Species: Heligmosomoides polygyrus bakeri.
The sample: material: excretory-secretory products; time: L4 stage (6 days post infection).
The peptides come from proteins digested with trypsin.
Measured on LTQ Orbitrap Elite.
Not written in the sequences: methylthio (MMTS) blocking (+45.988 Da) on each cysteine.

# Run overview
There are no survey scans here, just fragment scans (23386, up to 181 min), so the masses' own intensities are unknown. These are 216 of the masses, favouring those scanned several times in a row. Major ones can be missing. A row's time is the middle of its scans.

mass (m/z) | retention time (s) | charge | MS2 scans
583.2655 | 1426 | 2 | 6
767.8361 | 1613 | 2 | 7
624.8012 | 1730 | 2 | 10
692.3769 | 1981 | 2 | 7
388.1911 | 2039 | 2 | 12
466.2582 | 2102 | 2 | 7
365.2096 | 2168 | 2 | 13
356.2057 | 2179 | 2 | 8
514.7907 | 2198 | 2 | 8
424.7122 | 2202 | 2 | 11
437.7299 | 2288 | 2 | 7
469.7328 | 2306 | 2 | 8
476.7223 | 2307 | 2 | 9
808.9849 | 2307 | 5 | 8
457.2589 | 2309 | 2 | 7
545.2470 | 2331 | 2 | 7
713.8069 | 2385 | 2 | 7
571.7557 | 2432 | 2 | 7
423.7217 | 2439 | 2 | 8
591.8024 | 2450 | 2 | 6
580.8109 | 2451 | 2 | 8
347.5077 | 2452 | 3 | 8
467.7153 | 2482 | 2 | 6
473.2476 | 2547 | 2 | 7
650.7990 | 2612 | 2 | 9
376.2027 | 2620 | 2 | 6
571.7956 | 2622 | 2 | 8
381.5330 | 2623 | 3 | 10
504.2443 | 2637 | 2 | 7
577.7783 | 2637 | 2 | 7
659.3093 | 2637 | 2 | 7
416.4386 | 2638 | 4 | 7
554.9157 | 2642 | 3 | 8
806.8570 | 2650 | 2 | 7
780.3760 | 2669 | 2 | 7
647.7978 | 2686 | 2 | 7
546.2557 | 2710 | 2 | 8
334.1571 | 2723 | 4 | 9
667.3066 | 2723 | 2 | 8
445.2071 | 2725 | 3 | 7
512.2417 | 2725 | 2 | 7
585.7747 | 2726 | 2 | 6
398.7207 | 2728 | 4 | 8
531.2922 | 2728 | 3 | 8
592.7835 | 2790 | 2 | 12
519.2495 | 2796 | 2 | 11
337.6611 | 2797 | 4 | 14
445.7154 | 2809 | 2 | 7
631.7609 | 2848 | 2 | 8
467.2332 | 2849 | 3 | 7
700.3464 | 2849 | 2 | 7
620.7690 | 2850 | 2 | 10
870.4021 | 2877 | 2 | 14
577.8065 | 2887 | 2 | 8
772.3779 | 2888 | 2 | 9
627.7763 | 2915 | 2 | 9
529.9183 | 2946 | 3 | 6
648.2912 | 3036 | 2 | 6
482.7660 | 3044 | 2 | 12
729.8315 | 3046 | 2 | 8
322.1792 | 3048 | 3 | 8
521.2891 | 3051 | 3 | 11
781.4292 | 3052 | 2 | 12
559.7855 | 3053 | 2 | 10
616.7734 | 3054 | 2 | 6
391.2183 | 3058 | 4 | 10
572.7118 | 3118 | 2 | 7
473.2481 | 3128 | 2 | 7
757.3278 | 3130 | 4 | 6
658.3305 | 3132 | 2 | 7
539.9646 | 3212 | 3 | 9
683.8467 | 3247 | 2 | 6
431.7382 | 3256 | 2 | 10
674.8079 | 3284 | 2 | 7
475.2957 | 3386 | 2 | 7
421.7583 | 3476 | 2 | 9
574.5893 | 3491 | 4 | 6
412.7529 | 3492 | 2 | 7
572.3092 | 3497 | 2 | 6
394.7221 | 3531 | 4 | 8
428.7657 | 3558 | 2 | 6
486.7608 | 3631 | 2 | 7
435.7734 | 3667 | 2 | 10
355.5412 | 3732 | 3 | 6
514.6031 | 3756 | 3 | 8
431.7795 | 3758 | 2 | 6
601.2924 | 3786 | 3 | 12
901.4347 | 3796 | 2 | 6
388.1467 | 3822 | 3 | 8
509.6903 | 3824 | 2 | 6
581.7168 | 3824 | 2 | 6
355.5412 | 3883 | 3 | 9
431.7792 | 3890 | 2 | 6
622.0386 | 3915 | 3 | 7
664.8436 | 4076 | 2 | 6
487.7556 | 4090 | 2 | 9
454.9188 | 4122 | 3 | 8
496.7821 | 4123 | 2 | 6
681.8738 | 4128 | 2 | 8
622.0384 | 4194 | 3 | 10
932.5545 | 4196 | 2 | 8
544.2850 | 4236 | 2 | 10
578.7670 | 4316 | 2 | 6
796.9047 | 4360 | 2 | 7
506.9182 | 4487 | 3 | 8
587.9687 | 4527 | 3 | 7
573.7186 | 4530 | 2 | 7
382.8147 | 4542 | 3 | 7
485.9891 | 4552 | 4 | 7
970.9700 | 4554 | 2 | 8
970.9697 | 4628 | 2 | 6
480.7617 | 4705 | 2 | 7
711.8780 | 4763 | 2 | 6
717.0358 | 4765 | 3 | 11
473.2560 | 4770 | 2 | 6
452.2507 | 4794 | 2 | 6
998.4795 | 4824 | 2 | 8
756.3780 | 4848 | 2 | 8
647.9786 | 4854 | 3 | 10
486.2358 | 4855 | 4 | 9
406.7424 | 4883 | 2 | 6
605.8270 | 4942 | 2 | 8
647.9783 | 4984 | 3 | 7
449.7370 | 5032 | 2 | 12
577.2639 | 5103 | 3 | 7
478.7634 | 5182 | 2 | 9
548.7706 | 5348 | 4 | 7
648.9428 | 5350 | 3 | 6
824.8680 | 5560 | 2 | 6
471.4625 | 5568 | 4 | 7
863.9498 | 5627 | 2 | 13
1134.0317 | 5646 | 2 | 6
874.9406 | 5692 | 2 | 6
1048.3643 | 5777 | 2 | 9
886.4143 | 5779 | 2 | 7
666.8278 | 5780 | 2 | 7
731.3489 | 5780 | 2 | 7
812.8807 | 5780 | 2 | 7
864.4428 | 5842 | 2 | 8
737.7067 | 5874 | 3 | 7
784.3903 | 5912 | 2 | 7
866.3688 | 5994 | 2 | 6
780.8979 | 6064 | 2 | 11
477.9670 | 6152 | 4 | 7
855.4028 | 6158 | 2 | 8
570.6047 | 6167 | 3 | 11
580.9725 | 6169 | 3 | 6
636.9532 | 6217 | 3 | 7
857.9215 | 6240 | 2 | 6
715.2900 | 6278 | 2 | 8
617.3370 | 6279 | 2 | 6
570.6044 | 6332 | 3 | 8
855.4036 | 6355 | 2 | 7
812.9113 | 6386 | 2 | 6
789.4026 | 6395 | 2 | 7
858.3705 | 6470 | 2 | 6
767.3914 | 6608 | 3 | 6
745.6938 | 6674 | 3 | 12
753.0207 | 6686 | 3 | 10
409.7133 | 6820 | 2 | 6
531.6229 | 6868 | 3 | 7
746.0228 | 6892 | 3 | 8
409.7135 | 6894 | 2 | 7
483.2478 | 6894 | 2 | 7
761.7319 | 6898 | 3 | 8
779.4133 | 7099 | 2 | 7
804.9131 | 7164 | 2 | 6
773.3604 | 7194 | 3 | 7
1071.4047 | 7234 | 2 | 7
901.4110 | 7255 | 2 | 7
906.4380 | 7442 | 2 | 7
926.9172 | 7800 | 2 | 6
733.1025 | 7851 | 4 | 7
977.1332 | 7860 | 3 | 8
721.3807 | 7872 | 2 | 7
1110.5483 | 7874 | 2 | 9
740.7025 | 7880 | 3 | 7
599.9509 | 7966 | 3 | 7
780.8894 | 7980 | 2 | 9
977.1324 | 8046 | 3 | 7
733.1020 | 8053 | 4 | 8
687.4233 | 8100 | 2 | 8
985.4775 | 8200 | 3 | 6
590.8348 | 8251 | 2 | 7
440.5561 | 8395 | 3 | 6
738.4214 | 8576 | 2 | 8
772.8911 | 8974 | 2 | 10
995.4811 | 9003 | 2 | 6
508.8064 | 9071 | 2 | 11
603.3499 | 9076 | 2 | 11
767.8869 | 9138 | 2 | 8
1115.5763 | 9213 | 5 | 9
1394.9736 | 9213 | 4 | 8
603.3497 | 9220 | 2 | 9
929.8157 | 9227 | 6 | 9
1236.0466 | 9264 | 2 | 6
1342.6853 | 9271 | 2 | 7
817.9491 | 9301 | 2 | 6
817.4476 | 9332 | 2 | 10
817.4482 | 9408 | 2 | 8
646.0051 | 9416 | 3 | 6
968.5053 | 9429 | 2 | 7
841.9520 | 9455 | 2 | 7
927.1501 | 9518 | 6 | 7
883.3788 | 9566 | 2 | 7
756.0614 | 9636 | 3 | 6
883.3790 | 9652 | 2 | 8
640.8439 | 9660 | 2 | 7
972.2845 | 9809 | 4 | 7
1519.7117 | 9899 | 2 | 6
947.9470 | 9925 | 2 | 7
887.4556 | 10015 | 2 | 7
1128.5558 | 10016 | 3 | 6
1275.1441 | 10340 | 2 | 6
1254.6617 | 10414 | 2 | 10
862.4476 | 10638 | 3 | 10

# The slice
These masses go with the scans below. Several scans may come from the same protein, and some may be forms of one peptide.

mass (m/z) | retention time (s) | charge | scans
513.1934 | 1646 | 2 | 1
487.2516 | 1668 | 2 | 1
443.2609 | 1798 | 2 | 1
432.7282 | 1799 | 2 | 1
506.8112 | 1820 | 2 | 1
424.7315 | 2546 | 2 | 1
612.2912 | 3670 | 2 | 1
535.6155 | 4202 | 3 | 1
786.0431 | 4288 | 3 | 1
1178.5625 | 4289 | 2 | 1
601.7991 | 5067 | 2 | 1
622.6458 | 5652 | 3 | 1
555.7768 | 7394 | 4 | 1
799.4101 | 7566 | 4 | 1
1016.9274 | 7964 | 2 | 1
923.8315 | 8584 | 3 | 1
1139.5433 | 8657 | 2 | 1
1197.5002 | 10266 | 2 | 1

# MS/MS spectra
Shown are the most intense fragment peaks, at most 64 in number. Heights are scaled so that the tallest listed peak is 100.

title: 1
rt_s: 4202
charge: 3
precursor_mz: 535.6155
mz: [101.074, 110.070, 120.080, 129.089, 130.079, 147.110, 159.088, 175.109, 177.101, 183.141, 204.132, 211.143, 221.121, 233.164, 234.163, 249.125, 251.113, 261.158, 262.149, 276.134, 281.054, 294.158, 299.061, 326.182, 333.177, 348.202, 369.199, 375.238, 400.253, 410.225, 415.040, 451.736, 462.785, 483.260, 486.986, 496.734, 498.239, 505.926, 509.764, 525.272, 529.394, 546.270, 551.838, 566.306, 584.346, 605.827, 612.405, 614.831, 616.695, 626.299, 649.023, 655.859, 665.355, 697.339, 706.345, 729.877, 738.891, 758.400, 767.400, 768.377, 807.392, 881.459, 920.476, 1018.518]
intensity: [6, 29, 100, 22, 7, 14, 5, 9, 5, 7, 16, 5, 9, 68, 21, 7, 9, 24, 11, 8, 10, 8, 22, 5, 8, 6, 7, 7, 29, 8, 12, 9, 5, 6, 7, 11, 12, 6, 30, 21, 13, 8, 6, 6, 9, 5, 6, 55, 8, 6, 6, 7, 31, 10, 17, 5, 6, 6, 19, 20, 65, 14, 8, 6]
Matched peaks: y(3) +GHR 369.20; y(4) +E 498.24; y(5) +Q 626.30; y(6) +A 697.34; y(7) +A 768.38; y(8) +L 881.46; y(9) +H 1018.52; y(9)^2 509.76; y(10)^2 +L 566.31; y(11)^2 +P 614.83; y(12)^2 +T 665.36; y(13)^2 +F 738.89; y(14)^2 +G 767.40; b(3) +AGF 276.13; y(11)-H2O^2 605.83; y(14)-H2O^2 758.40; internal PL 211.14; internal FT 249.13; internal PLH 348.20; Imm-H 110.07; Imm-F 120.08
Proposed sequence: AGFTPLHLAAQEGHR [confident]
Protein: ANK_REP_REGION domain-containing protein (HPBE_LOCUS4179, A0A183FD92)

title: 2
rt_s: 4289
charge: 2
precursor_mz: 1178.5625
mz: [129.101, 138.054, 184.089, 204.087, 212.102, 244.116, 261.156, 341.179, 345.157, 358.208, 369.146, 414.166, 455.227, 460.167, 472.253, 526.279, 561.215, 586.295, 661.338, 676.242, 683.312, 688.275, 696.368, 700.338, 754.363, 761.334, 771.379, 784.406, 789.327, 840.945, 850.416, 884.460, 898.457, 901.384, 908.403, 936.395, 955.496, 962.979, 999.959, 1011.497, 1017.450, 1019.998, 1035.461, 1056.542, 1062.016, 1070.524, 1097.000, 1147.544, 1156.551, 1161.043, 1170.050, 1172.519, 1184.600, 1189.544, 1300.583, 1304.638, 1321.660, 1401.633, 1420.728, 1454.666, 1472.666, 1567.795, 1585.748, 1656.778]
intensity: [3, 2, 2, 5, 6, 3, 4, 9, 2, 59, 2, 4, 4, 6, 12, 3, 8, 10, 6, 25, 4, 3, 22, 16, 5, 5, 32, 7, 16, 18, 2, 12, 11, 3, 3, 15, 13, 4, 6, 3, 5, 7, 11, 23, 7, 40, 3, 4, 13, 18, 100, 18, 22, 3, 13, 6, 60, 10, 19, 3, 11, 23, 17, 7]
Matched peaks: y(2) +NK 261.16; y(3) +P 358.21; y(4) +N 472.25; y(5) +N 586.30; y(6) +N 700.34; y(7) +A 771.38; y(8) +I 884.46; y(9) +A 955.50; y(10) +T 1056.54; y(11) +Q 1184.60; y(12) +H 1321.66; y(12)^2 661.34; y(13) +V 1420.73; y(14) +F 1567.80; y(14)^2 784.41; y(15)^2 +I 840.95; y(16)^2 +D 898.46; y(17)^2 +E 962.98; y(18)^2 +N 1020.00; y(19)^2 +T 1070.52; b(5) 561.22; b(6) +D 676.24; b(7) +I 789.33; b(8) +F 936.40; b(9) +V 1035.46; b(10) +H 1172.52; b(11) +Q 1300.58; b(12) +T 1401.63; b(13) +A 1472.67; b(14) +I 1585.75; b(15) +A 1656.78; b(18)^2 +NNN 999.96; y(1)-H2O 129.10; y(3)-NH3 341.18; y(4)-NH3 455.23; y(6)-NH3 683.31; y(12)-NH3 1304.64; y(18)-NH3^2 1011.50; y(19)-NH3^2 1062.02; b(4)-H2O 414.17; b(9)-H2O 1017.45; b(13)-H2O 1454.67; b(20)-NH3^2 1097.00; a(7) 761.33; a(8) 908.40; parent-NH3^2 1170.05; internal NP 212.10; internal DTNE 460.17
Proposed sequence: TDTNEDIFVHQTAIANNNPNK [confident]
Protein: CSD_1 domain-containing protein (A0A183FJ19)

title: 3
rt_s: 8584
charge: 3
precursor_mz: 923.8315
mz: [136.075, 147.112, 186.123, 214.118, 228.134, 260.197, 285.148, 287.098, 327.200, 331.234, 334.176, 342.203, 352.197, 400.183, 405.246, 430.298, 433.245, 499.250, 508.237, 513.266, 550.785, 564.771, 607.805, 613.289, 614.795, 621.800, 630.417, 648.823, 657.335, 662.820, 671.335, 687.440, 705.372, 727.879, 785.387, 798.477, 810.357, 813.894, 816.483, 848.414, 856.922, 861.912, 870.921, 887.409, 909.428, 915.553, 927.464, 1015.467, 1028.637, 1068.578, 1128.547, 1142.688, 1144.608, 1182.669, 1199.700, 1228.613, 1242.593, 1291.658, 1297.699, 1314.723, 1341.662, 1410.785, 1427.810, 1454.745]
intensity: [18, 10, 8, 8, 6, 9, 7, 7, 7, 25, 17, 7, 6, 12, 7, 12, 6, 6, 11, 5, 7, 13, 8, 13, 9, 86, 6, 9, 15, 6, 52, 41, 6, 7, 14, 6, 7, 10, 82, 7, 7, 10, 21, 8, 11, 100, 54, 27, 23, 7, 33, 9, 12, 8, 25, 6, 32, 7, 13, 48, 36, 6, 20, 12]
Matched peaks: y(1) +K 147.11; y(2) +L 260.20; y(3) +A 331.23; y(4) +V 430.30; y(6) +SL 630.42; y(7) +G 687.44; y(8) +E 816.48; y(9) +V 915.55; y(10) +L 1028.64; y(11) +N 1142.69; y(12) +G 1199.70; y(13) +D 1314.72; y(14) +L 1427.81; b(3) +LGY 334.18; b(4) +V 433.25; b(8) 887.41; b(9) +Q 1015.47; b(9)^2 508.24; b(10) +I 1128.55; b(11) +N 1242.59; b(11)^2 621.80; b(12) +V 1341.66; b(12)^2 671.34; b(13) +L 1454.75; b(13)^2 727.88; b(14)^2 +D 785.39; b(15)^2 +G 813.89; b(16)^2 +N 870.92; b(17)^2 +L 927.46; y(8)-H2O 798.48; y(12)-NH3 1182.67; y(13)-NH3 1297.70; y(14)-NH3 1410.79; b(11)-NH3^2 613.29; b(12)-NH3^2 662.82; b(16)-H2O^2 861.91; internal NV-CO 186.12; internal NV 214.12; internal IN 228.13; internal DGN 287.10; internal INV 327.20; internal LVE 342.20; internal LDGN 400.18; Imm-Y 136.08
Proposed sequence: LGYVGMHEQINVLDGNLVEGSLVALK with an M+1 precursor [confident]
Protein: Sushi domain-containing protein (HPBE_LOCUS16067, A0A3P8E851)

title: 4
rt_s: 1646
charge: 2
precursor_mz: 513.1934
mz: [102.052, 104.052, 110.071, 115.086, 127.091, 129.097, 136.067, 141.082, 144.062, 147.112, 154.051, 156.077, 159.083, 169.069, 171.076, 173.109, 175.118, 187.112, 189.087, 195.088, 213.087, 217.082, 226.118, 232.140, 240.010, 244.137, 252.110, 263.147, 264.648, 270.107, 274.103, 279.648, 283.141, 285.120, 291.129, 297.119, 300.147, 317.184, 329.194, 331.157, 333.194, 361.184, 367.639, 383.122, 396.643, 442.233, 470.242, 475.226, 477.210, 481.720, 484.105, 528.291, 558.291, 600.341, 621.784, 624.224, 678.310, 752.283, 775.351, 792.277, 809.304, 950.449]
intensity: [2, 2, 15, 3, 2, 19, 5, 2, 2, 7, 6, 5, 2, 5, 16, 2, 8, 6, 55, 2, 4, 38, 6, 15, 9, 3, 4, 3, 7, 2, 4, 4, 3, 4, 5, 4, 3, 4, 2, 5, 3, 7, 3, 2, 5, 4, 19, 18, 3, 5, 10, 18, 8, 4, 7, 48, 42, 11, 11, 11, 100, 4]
Matched peaks: y(1) +R 175.12; y(2) +G 232.14; y(3) +E 361.18; y(4) +N 475.23; y(5) +C 624.22; y(6) +Q 752.28; y(7) +G 809.30; b(2) +SE 217.08; b(3) +G 274.10; y(6)-H2O^2 367.64; y(7)-NH3 792.28; y(7)-NH3^2 396.64; a(2) 189.09
Proposed sequence: SEGQCNEGR [confident]
Protein: Sushi domain-containing protein (HPBE_LOCUS16067, A0A3P8E851)

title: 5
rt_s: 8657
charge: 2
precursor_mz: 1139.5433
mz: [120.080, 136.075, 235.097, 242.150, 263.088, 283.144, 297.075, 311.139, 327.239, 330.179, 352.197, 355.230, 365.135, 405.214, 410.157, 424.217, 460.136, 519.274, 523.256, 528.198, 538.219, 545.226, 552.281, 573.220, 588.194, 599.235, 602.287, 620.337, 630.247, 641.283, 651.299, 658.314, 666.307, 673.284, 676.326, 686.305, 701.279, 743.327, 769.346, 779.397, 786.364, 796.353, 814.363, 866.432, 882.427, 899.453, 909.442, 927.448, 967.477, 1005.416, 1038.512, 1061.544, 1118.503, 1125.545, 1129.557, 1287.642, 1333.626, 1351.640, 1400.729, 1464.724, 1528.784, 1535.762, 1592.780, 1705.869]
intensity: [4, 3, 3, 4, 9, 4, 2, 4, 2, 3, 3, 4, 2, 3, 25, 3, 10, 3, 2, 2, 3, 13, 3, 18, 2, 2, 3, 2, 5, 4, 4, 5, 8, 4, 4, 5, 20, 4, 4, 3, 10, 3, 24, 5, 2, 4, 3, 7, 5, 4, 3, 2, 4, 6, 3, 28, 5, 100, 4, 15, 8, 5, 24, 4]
Matched peaks: y(5) 519.27; y(6) +M(ox) 666.31; y(7) +I 779.40; y(8) +S 866.43; y(9) +T 967.48; y(10) +A 1038.51; y(11) +S 1125.55; y(13) +PE 1351.64; y(13)^2 676.33; y(14) +L 1464.72; y(15) +A 1535.76; y(16) +G 1592.78; y(17) +I 1705.87; b(2) +LC 263.09; b(3) +F 410.16; b(4) +Y 573.22; b(5) +I 686.31; b(6) +G 743.33; b(7) +A 814.36; b(8) +L 927.45; y(11)-CH4SO 1061.54; y(13)-CH4SO 1287.64; y(13)-H2O 1333.63; y(14)-CH4SO 1400.73; y(16)-CH4SO 1528.78; b(7)-H2O 796.35; b(8)-H2O 909.44; a(4) 545.23; a(7) 786.36; a(8) 899.45; internal IGA 242.15; internal FY-CO 283.14; internal FY 311.14; internal YIGA 405.21; internal CFY 460.14; Imm-F 120.08; Imm-Y 136.08
Proposed sequence: LCFYIGALPESATSIM(ox)GDISK [confident]
Protein: Mesencephalic astrocyte-derived neurotrophic factor homolog (HPBE_LOCUS9231, A0A183FNV3)

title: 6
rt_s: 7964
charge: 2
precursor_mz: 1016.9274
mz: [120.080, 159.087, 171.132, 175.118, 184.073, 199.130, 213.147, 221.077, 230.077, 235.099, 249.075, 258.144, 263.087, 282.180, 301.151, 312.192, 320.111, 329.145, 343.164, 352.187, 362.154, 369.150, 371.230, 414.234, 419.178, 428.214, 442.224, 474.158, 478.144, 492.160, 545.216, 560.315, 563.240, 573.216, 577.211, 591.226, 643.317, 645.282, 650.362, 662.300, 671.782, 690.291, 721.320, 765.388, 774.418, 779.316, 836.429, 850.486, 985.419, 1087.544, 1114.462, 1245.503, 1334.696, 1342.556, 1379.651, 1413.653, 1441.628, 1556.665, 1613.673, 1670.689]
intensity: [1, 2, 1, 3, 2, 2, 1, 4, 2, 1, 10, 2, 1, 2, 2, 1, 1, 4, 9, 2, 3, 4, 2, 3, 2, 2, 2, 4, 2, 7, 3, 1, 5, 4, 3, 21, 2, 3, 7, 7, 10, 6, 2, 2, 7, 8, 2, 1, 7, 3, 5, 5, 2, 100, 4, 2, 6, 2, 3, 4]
Matched peaks: y(1) +R 175.12; y(5) 650.36; y(6) +D 765.39; y(7) +A 836.43; y(8) +C 985.42; y(9) +E 1114.46; y(10) +M 1245.50; y(11) +P 1342.56; y(11)^2 671.78; y(12) +V 1441.63; y(12)^2 721.32; y(13) +D 1556.67; y(14) +G 1613.67; y(15) +G 1670.69; b(2) +VC 249.08; b(3) +L 362.15; b(4) +G 419.18; b(6) +GD 591.23; b(7) +V 690.29; b(6)-H2O 573.22; a(2) 221.08; a(7) 662.30; internal GGD 230.08; internal CL 263.09; internal CLG 320.11; internal GGDV 329.15; internal LGGD 343.16; Imm-F 120.08
Proposed sequence: VCLGGDVPMECADSQFIR with an M+1 precursor [confident]
Protein: PAN domain protein (HPBE_LOCUS12, A0A183F1S4)

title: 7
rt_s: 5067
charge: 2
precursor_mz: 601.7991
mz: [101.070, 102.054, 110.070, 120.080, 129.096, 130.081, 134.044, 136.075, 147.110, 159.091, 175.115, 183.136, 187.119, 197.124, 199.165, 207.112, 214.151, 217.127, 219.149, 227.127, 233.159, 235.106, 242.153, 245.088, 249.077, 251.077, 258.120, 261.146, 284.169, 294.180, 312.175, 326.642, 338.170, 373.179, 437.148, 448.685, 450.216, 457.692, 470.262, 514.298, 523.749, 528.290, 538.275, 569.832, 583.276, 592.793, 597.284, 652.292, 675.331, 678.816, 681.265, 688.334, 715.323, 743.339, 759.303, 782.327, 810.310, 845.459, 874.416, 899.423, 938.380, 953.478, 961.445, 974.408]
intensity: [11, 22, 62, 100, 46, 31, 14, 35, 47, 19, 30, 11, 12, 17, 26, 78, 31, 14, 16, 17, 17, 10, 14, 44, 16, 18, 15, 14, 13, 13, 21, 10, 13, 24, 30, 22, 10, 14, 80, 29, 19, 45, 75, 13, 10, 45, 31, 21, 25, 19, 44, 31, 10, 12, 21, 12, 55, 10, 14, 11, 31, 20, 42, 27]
Matched peaks: y(1) +K 147.11; y(4) +PPE 470.26; y(6) +SM 688.33; y(7) +W 874.42; y(8) +S 961.45; b(2) +QL 242.15; b(6)-H2O 715.32; a(1) 101.07; parent-H2O^2 592.79; Imm-E 102.05; Imm-W 159.09
Proposed sequence: QLSWSMPPEK [confident]
Protein: Mesencephalic astrocyte-derived neurotrophic factor homolog (HPBE_LOCUS9231, A0A183FNV3)

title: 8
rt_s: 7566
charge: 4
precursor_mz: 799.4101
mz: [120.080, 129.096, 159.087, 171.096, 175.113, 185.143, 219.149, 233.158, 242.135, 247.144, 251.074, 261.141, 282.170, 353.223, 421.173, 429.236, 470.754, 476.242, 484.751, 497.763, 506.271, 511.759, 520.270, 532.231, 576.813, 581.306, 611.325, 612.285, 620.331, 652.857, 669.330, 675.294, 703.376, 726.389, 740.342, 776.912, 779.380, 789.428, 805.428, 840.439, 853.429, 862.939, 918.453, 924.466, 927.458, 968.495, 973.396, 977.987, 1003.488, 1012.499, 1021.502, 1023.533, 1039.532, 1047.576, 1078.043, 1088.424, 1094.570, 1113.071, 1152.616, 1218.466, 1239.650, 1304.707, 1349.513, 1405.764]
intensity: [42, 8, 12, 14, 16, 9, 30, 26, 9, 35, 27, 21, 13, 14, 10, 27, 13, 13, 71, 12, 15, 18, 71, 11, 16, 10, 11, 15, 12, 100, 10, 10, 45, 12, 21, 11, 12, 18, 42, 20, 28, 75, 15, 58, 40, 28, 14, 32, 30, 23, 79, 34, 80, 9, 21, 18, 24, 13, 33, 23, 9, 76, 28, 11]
Matched peaks: y(5) 612.29; y(6) +Q 740.34; y(7) +L 853.43; y(8) +A 924.47; y(9) +V 1023.53; y(10) +A 1094.57; y(12) +PL 1304.71; y(12)^2 652.86; y(13) +T 1405.76; y(13)^2 703.38; y(14)^2 +F 776.91; y(15)^2 +G 805.43; y(16)^2 +D 862.94; y(17)^2 +E 927.46; y(18)^2 +T 977.99; y(19)^2 +S 1021.50; y(20)^2 +L 1078.04; b(7) 726.39; b(8) +N 840.44; b(9) +Q 968.50; b(9)^2 484.75; b(10) +A 1039.53; b(10)^2 520.27; b(11) +L 1152.62; b(11)^2 576.81; b(12) +S 1239.65; b(12)^2 620.33; y(17)-H2O^2 918.45; y(19)-H2O^2 1012.50; b(9)-NH3^2 476.24; b(10)-NH3^2 511.76; b(12)-H2O^2 611.33; internal DGFT 421.17; Imm-F 120.08
Proposed sequence: FLLSHGANQALSTEDGFTPLAVALQQGHDR with an M+1 precursor [confident]
Protein: ANK_REP_REGION domain-containing protein (HPBE_LOCUS4179, A0A183FD92)

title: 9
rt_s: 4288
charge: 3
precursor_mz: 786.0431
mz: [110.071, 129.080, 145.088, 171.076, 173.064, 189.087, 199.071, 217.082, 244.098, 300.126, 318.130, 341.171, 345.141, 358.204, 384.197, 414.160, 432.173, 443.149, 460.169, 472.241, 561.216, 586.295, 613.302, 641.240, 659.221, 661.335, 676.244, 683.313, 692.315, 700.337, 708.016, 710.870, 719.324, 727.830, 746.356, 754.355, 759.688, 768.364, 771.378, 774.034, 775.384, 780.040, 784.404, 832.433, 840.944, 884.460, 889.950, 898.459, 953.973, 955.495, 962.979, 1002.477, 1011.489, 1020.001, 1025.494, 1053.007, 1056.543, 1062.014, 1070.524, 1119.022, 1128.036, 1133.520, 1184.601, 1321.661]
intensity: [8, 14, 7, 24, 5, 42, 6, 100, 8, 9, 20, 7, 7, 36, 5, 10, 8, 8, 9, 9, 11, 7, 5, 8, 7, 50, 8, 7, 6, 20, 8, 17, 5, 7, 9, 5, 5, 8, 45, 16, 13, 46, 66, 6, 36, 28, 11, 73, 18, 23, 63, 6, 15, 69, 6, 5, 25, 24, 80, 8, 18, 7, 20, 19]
The same neutral mass as scan 2, at another charge and at about the same time. Shared peaks include that scan's y(12), y(12)^2, y(14)^2, y(15)^2, y(16)^2, y(17)^2, y(18)^2 and y(19)^2.
Matched peaks: y(5) 586.30; y(6) +N 700.34; y(7) +A 771.38; y(8) +I 884.46; y(9) +A 955.50; y(10) +T 1056.54; y(11) +Q 1184.60; y(12) +H 1321.66; y(12)^2 661.34; y(13)^2 +V 710.87; y(14)^2 +F 784.40; y(15)^2 +I 840.94; y(16)^2 +D 898.46; y(17)^2 +E 962.98; y(18)^2 +N 1020.00; y(19)^2 +T 1070.52; y(20)^2 +D 1128.04; b(2) +TD 217.08; b(3) +T 318.13; b(4) +N 432.17; b(5) +E 561.22; b(6) +D 676.24; y(6)-NH3 683.31; y(7)-NH3 754.36; y(15)-NH3^2 832.43; y(16)-NH3^2 889.95; y(17)-H2O^2 953.97; y(18)-NH3^2 1011.49; y(19)-NH3^2 1062.01; b(2)-H2O 199.07; b(4)-H2O 414.16; b(6)-NH3 659.22; b(12)-H2O^2 692.32; b(13)-H2O^2 727.83; a(2) 189.09; parent-H2O^3 780.04; internal TNE 345.14; internal DTNE 460.17; Imm-H 110.07
Proposed sequence: TDTNEDIFVHQTAIANNNPNK [confident]
Protein: CSD_1 domain-containing protein (A0A183FJ19)

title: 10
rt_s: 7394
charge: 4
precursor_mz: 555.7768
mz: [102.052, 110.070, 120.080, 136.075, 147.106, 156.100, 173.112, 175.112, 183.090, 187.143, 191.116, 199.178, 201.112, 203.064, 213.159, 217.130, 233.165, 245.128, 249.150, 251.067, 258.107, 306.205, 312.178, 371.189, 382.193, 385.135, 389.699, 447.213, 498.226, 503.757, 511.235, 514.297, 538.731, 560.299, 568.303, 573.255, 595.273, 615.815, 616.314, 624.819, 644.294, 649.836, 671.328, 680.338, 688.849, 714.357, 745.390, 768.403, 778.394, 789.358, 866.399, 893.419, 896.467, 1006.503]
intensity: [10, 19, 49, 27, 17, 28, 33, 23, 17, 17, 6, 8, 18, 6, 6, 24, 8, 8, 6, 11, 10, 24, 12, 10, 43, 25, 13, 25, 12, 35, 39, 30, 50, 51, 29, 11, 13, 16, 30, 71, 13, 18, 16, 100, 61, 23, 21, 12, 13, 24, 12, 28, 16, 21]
Matched peaks: y(2) +HR 312.18; y(6) 778.39; y(6)^2 389.70; y(7) +D 893.42; y(7)^2 447.21; y(8) +L 1006.50; y(8)^2 503.76; y(9)^2 +L 560.30; y(10)^2 +E 624.82; y(11)^2 +Q 688.85; y(12)^2 +L 745.39; b(6) 573.26; b(7) +A 644.29; y(10)-H2O^2 615.82; y(11)-NH3^2 680.34; b(4)-H2O 385.14; internal SD 203.06; internal QE 258.11; internal LQE 371.19; Imm-H 110.07
Proposed sequence: EASDLGASLQELLDEHSLHR [confident]
Protein: C2H2-type domain-containing protein (HPBE_LOCUS5628, A0A183FG76)

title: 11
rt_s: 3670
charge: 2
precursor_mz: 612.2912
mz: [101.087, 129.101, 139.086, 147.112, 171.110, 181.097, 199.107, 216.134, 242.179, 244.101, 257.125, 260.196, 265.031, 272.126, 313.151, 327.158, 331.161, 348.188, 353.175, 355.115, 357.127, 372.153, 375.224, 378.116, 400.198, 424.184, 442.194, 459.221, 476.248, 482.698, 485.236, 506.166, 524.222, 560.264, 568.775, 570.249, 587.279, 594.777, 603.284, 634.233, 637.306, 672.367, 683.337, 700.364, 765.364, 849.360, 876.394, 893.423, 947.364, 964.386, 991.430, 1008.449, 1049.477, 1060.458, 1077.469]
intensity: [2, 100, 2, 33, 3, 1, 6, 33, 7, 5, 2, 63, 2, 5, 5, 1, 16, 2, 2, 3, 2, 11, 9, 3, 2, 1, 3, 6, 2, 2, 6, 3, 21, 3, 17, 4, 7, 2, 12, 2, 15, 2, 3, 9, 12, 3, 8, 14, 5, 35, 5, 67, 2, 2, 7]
Matched peaks: y(1) +K 147.11; y(2) +L 260.20; y(3) +D 375.22; y(4) +C 524.22; y(5) +I 637.31; y(6) +Q 765.36; y(7) +Q 893.42; y(8) +D 1008.45; y(9)^2 +K 568.78; b(2) +SK 216.13; b(3) +D 331.16; b(4) +Q 459.22; b(5) +Q 587.28; b(6) +I 700.36; b(7) +C 849.36; b(8) +D 964.39; b(8)^2 482.70; b(9) +L 1077.47; y(1)-H2O 129.10; y(7)-NH3 876.39; y(8)-NH3 991.43; y(9)-NH3^2 560.26; b(2)-NH3 199.11; b(3)-H2O 313.15; b(4)-NH3 442.19; b(5)-NH3 570.25; b(6)-NH3 683.34; b(8)-NH3 947.36; a(6) 672.37; a(9) 1049.48; parent-H2O^2 603.28; internal QQ 257.13; internal CD 265.03; internal DQQ 372.15; internal ICD 378.12; internal DQQI 485.24
Proposed sequence: SKDQQICDLK [confident]
Protein: Mesencephalic astrocyte-derived neurotrophic factor homolog (HPBE_LOCUS9231, A0A183FNV3)

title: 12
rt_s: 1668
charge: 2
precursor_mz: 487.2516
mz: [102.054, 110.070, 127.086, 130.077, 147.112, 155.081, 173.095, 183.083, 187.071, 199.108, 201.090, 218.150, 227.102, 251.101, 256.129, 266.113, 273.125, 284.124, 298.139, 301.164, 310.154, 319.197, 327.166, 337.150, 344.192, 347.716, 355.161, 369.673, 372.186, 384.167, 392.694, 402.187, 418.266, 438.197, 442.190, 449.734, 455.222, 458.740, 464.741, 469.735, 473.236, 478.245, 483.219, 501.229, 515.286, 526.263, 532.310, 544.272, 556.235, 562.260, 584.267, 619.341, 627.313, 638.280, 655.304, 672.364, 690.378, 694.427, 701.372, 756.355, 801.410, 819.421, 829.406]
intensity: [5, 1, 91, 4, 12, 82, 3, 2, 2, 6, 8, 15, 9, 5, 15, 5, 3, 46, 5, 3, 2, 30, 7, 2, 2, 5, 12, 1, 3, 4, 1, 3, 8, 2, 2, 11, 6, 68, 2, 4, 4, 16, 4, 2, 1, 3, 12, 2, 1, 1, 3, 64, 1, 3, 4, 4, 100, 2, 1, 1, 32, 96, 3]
Matched peaks: y(1) +K 147.11; y(2) +A 218.15; y(3) +T 319.20; y(4) +V 418.27; y(5) +N 532.31; y(6) +S 619.34; y(7) +A 690.38; y(8) +E 819.42; y(9)^2 +P 458.74; b(2) +GP 155.08; b(3) +E 284.12; b(4) +A 355.16; b(5) +S 442.19; b(6) +N 556.24; b(7) +V 655.30; b(8) +T 756.36; y(5)-NH3 515.29; y(7)-H2O 672.36; y(8)-H2O 801.41; y(9)-H2O^2 449.73; b(3)-H2O 266.11; b(4)-H2O 337.15; b(7)-NH3 638.28; a(2) 127.09; a(3) 256.13; a(4) 327.17; a(7) 627.31; parent-H2O^2 478.25; internal PE-CO 199.11; internal PE 227.10; internal PEA 298.14; internal ASNV 372.19; Imm-E 102.05
Proposed sequence: GPEASNVTAK [confident]
Protein: CSD_1 domain-containing protein (A0A183FJ19)

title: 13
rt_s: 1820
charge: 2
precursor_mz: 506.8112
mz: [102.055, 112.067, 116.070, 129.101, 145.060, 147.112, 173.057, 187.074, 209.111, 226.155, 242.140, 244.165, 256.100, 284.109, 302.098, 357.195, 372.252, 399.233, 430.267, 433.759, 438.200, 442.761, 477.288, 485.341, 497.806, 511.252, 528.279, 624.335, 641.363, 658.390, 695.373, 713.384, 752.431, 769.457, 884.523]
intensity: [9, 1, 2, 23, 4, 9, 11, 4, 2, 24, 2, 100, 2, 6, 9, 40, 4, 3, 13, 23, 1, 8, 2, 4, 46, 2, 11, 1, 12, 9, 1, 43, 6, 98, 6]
Matched peaks: y(1) +K 147.11; y(2) +P 244.17; y(4) +LK 485.34; b(3) +RIE 399.23; b(4) +E 528.28; b(5) +L 641.36; b(6) +K 769.46; b(7)^2 +P 433.76; y(1)-H2O 129.10; y(2)-H2O 226.16; b(4)-NH3 511.25; b(5)-NH3 624.34; b(6)-NH3 752.43; parent-H2O^2 497.81; Imm-E 102.06
Proposed sequence: RIEELKPK [confident]
Protein: Mesencephalic astrocyte-derived neurotrophic factor homolog (HPBE_LOCUS9231, A0A183FNV3)

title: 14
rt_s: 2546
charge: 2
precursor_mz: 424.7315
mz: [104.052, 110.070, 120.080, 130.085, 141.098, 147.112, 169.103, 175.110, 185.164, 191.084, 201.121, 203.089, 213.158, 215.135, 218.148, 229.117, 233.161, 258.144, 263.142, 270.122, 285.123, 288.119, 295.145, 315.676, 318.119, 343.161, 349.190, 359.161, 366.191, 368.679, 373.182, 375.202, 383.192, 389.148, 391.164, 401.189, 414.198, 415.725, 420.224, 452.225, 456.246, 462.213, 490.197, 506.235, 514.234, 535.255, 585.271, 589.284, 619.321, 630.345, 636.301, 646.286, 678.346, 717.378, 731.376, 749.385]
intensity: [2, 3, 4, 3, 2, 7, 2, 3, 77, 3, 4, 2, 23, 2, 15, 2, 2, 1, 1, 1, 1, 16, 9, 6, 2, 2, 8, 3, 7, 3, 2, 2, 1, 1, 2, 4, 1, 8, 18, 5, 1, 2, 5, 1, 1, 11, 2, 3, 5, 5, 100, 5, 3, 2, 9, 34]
Matched peaks: y(1) +K 147.11; y(2) +A 218.15; y(3) +M 349.19; y(4) +A 420.22; y(5) +D 535.26; y(6) +T 636.30; y(7) +L 749.39; y(7)^2 375.20; b(2) +VL 213.16; y(1)-NH3 130.09; y(2)-NH3 201.12; y(7)-H2O 731.38; y(7)-H2O^2 366.19; a(2) 185.16; parent-H2O^2 415.73; internal TDA 288.12; internal DAMA 389.15; Imm-M 104.05
Proposed sequence: VLTDAMAK [confident]
Protein: Mesencephalic astrocyte-derived neurotrophic factor homolog (HPBE_LOCUS9231, A0A183FNV3)

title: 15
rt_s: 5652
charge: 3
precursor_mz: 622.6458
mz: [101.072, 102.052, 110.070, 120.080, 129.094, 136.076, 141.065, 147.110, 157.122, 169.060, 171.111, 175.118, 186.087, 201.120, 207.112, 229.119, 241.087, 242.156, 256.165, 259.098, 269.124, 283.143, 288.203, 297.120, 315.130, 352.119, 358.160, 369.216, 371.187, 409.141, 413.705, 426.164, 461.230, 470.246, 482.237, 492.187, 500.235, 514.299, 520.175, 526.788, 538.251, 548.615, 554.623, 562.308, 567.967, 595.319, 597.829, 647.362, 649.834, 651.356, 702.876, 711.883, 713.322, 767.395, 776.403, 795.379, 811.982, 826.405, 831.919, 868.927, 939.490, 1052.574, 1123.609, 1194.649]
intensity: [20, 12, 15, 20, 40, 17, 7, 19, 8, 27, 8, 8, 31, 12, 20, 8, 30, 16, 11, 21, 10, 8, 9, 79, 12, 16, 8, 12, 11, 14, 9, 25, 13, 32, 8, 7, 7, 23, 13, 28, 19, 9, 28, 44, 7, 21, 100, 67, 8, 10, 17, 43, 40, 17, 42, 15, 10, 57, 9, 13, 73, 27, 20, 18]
Matched peaks: y(1) +K 147.11; y(4) +NAE 461.23; y(6) +DH 713.32; y(7) +L 826.41; y(7)^2 413.71; y(8) +L 939.49; y(8)^2 470.25; y(9) +I 1052.57; y(9)^2 526.79; y(10) +A 1123.61; y(10)^2 562.31; y(11) +A 1194.65; y(11)^2 597.83; y(12)^2 +V 647.36; y(13)^2 +E 711.88; y(14)^2 +E 776.40; b(3) +EGQ 315.13; y(13)-H2O^2 702.88; y(14)-H2O^2 767.40; y(15)-NH3^2 831.92; b(2)-H2O 169.06; b(3)-H2O 297.12; b(4)-H2O 426.16; internal VA 171.11; internal GQ 186.09; internal EV 229.12; internal AAI 256.17; internal EEV 358.16; Imm-Q 101.07; Imm-H 110.07
Proposed sequence: EGQEEVAAILLDHNAEK [confident]
Protein: ANK_REP_REGION domain-containing protein (HPBE_LOCUS4179, A0A183FD92)

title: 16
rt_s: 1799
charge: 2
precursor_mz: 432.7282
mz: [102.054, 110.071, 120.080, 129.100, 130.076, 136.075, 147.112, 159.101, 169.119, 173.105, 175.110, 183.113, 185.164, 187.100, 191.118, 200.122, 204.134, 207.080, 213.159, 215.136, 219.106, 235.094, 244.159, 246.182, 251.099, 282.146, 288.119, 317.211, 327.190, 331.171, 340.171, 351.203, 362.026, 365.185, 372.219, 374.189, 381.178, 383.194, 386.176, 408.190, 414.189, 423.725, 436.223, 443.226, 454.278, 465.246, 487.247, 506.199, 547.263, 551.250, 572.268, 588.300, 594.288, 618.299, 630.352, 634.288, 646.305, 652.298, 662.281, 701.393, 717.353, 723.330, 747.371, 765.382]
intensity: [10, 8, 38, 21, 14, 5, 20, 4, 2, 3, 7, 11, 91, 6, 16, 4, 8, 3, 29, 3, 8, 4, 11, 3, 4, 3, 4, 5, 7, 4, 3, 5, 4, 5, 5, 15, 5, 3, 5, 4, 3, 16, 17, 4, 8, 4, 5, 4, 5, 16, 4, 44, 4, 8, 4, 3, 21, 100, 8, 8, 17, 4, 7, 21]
Against scan 14, this peptide measures about 15.99 Da heavier. Recurring here: scan 14's b(2) and y(1). Moved by the same mass: scan 14's y(3) to 365.19, y(4) to 436.22, y(5) to 551.25, y(6) to 652.30, y(7) to 765.38.
Matched peaks: y(1) +K 147.11; y(3) +M(ox)A 365.19; y(4) +A 436.22; y(5) +D 551.25; y(6) +T 652.30; y(7) +L 765.38; y(7)^2 383.19; b(2) +VL 213.16; y(5)-CH4SO 487.25; y(6)-CH4SO 588.30; y(6)-H2O 634.29; y(7)-H2O 747.37; y(7)-H2O^2 374.19; a(2) 185.16; parent-H2O^2 423.73; internal TDA 288.12
Proposed sequence: VLTDAM(ox)AK [confident]
Protein: Mesencephalic astrocyte-derived neurotrophic factor homolog (HPBE_LOCUS9231, A0A183FNV3)

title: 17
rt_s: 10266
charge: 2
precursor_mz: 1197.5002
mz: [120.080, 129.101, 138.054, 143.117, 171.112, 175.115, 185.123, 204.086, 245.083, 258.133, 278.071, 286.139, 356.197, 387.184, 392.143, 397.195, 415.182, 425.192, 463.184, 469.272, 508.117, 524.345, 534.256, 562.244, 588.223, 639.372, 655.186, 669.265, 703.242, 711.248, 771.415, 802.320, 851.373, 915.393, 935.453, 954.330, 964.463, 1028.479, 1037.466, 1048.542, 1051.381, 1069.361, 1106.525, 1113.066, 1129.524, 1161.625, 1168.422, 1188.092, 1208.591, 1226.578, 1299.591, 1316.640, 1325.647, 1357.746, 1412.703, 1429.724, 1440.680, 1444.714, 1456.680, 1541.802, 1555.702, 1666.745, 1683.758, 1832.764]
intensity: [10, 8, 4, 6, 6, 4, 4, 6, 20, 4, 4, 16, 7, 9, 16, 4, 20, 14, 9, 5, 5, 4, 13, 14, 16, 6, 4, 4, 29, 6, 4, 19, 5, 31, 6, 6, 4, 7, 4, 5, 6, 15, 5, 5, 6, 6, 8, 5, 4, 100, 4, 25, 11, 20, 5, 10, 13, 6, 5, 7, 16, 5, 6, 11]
Matched peaks: y(5) 703.24; y(6) +V 802.32; y(7) +L 915.39; y(8) +I 1028.48; y(9) +T 1129.52; y(10) +P 1226.58; y(11) +V 1325.65; y(12) +D 1440.68; y(13) +D 1555.70; y(14) +Q 1683.76; y(15) +C 1832.76; b(2) +AV 171.11; b(3) +D 286.14; b(4) +E 415.18; b(5) +F 562.24; b(6) +C 711.25; b(8) +QD 954.33; b(9) +D 1069.36; b(10) +V 1168.42; y(1)-H2O 129.10; y(14)-NH3 1666.75; a(2) 143.12; a(4) 387.18; a(5) 534.26; internal DEF 392.14; internal CQDD 508.12; internal PTILV 524.35; internal PTILVD 639.37; Imm-F 120.08
Proposed sequence: AVDEFCQDDVPTILVDYCEK [confident]
Protein: Saposin B-type domain-containing protein (HPBE_LOCUS9842, A0A183FQ61)

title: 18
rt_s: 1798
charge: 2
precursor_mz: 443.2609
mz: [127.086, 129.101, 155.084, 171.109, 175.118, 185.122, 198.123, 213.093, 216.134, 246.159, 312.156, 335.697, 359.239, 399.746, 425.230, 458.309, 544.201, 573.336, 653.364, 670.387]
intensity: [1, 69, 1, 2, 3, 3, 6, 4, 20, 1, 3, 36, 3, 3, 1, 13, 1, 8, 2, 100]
Matched peaks: y(1) +R 175.12; y(2) +A 246.16; y(3) +I 359.24; y(4) +V 458.31; y(5) +D 573.34; y(6) +P 670.39; y(6)^2 335.70; y(7)^2 +K 399.75; b(2) +SK 216.13; y(6)-NH3 653.36; b(2)-H2O 198.12; internal PDV 312.16
Proposed sequence: SKPDVIAR [confident]
Protein: Mesencephalic astrocyte-derived neurotrophic factor homolog (HPBE_LOCUS9231, A0A183FNV3)

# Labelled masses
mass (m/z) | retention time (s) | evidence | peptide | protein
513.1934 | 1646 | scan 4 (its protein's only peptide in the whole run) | SEGQCNEGR | Sushi domain-containing protein (A0A3P8E851) (rests on one peptide)
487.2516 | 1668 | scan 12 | GPEASNVTAK | CSD_1 domain-containing protein (A0A183FJ19)
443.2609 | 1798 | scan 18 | SKPDVIAR | Mesencephalic astrocyte-derived neurotrophic factor homolog (A0A183FNV3)
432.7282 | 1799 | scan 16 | VLTDAM(ox)AK | Mesencephalic astrocyte-derived neurotrophic factor homolog (A0A183FNV3)
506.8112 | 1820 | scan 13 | RIEELKPK | Mesencephalic astrocyte-derived neurotrophic factor homolog (A0A183FNV3)
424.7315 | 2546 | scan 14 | VLTDAMAK | Mesencephalic astrocyte-derived neurotrophic factor homolog (A0A183FNV3)
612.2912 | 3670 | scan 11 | SKDQQICDLK | Mesencephalic astrocyte-derived neurotrophic factor homolog (A0A183FNV3)
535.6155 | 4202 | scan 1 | AGFTPLHLAAQEGHR | ANK_REP_REGION domain-containing protein (A0A183FD92)
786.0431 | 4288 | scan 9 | TDTNEDIFVHQTAIANNNPNK | CSD_1 domain-containing protein (A0A183FJ19)
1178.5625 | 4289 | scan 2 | TDTNEDIFVHQTAIANNNPNK | CSD_1 domain-containing protein (A0A183FJ19)
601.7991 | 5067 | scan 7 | QLSWSMPPEK | Mesencephalic astrocyte-derived neurotrophic factor homolog (A0A183FNV3)
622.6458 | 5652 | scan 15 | EGQEEVAAILLDHNAEK | ANK_REP_REGION domain-containing protein (A0A183FD92)
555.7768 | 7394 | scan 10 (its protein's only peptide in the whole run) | EASDLGASLQELLDEHSLHR | C2H2-type domain-containing protein (A0A183FG76) (rests on one peptide)
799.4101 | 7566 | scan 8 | FLLSHGANQALSTEDGFTPLAVALQQGHDR with an M+1 precursor | ANK_REP_REGION domain-containing protein (A0A183FD92)
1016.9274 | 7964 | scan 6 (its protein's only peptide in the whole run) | VCLGGDVPMECADSQFIR with an M+1 precursor | PAN domain protein (A0A183F1S4) (rests on one peptide)
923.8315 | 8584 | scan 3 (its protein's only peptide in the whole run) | LGYVGMHEQINVLDGNLVEGSLVALK with an M+1 precursor | Sushi domain-containing protein (A0A3P8E851) (rests on one peptide)
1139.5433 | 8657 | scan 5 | LCFYIGALPESATSIM(ox)GDISK | Mesencephalic astrocyte-derived neurotrophic factor homolog (A0A183FNV3)
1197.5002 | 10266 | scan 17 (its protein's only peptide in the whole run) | AVDEFCQDDVPTILVDYCEK | Saposin B-type domain-containing protein (A0A183FQ61) (rests on one peptide)

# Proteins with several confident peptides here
- Scans 1, 8 and 15: 3 peptides of ANK_REP_REGION domain-containing protein (HPBE_LOCUS4179, A0A183FD92). These scans cover residues 143-172, 501-517 and 622-636 of its 942 residues.
- Scans 2, 9 and 12: 2 peptides of CSD_1 domain-containing protein (A0A183FJ19). These scans cover residues 40-60 and 81-90 of its 155 residues.
- Scans 3 and 4: 2 peptides of Sushi domain-containing protein (HPBE_LOCUS16067, A0A3P8E851). These scans cover residues 21-29 and 88-113 of its 391 residues.
- Scans 5, 7, 11, 13, 14, 16 and 18: 6 peptides of Mesencephalic astrocyte-derived neurotrophic factor homolog (HPBE_LOCUS9231, A0A183FNV3). These scans cover residues 29-36, 43-50, 66-96, 103-112 and 155-162 of its 168 residues.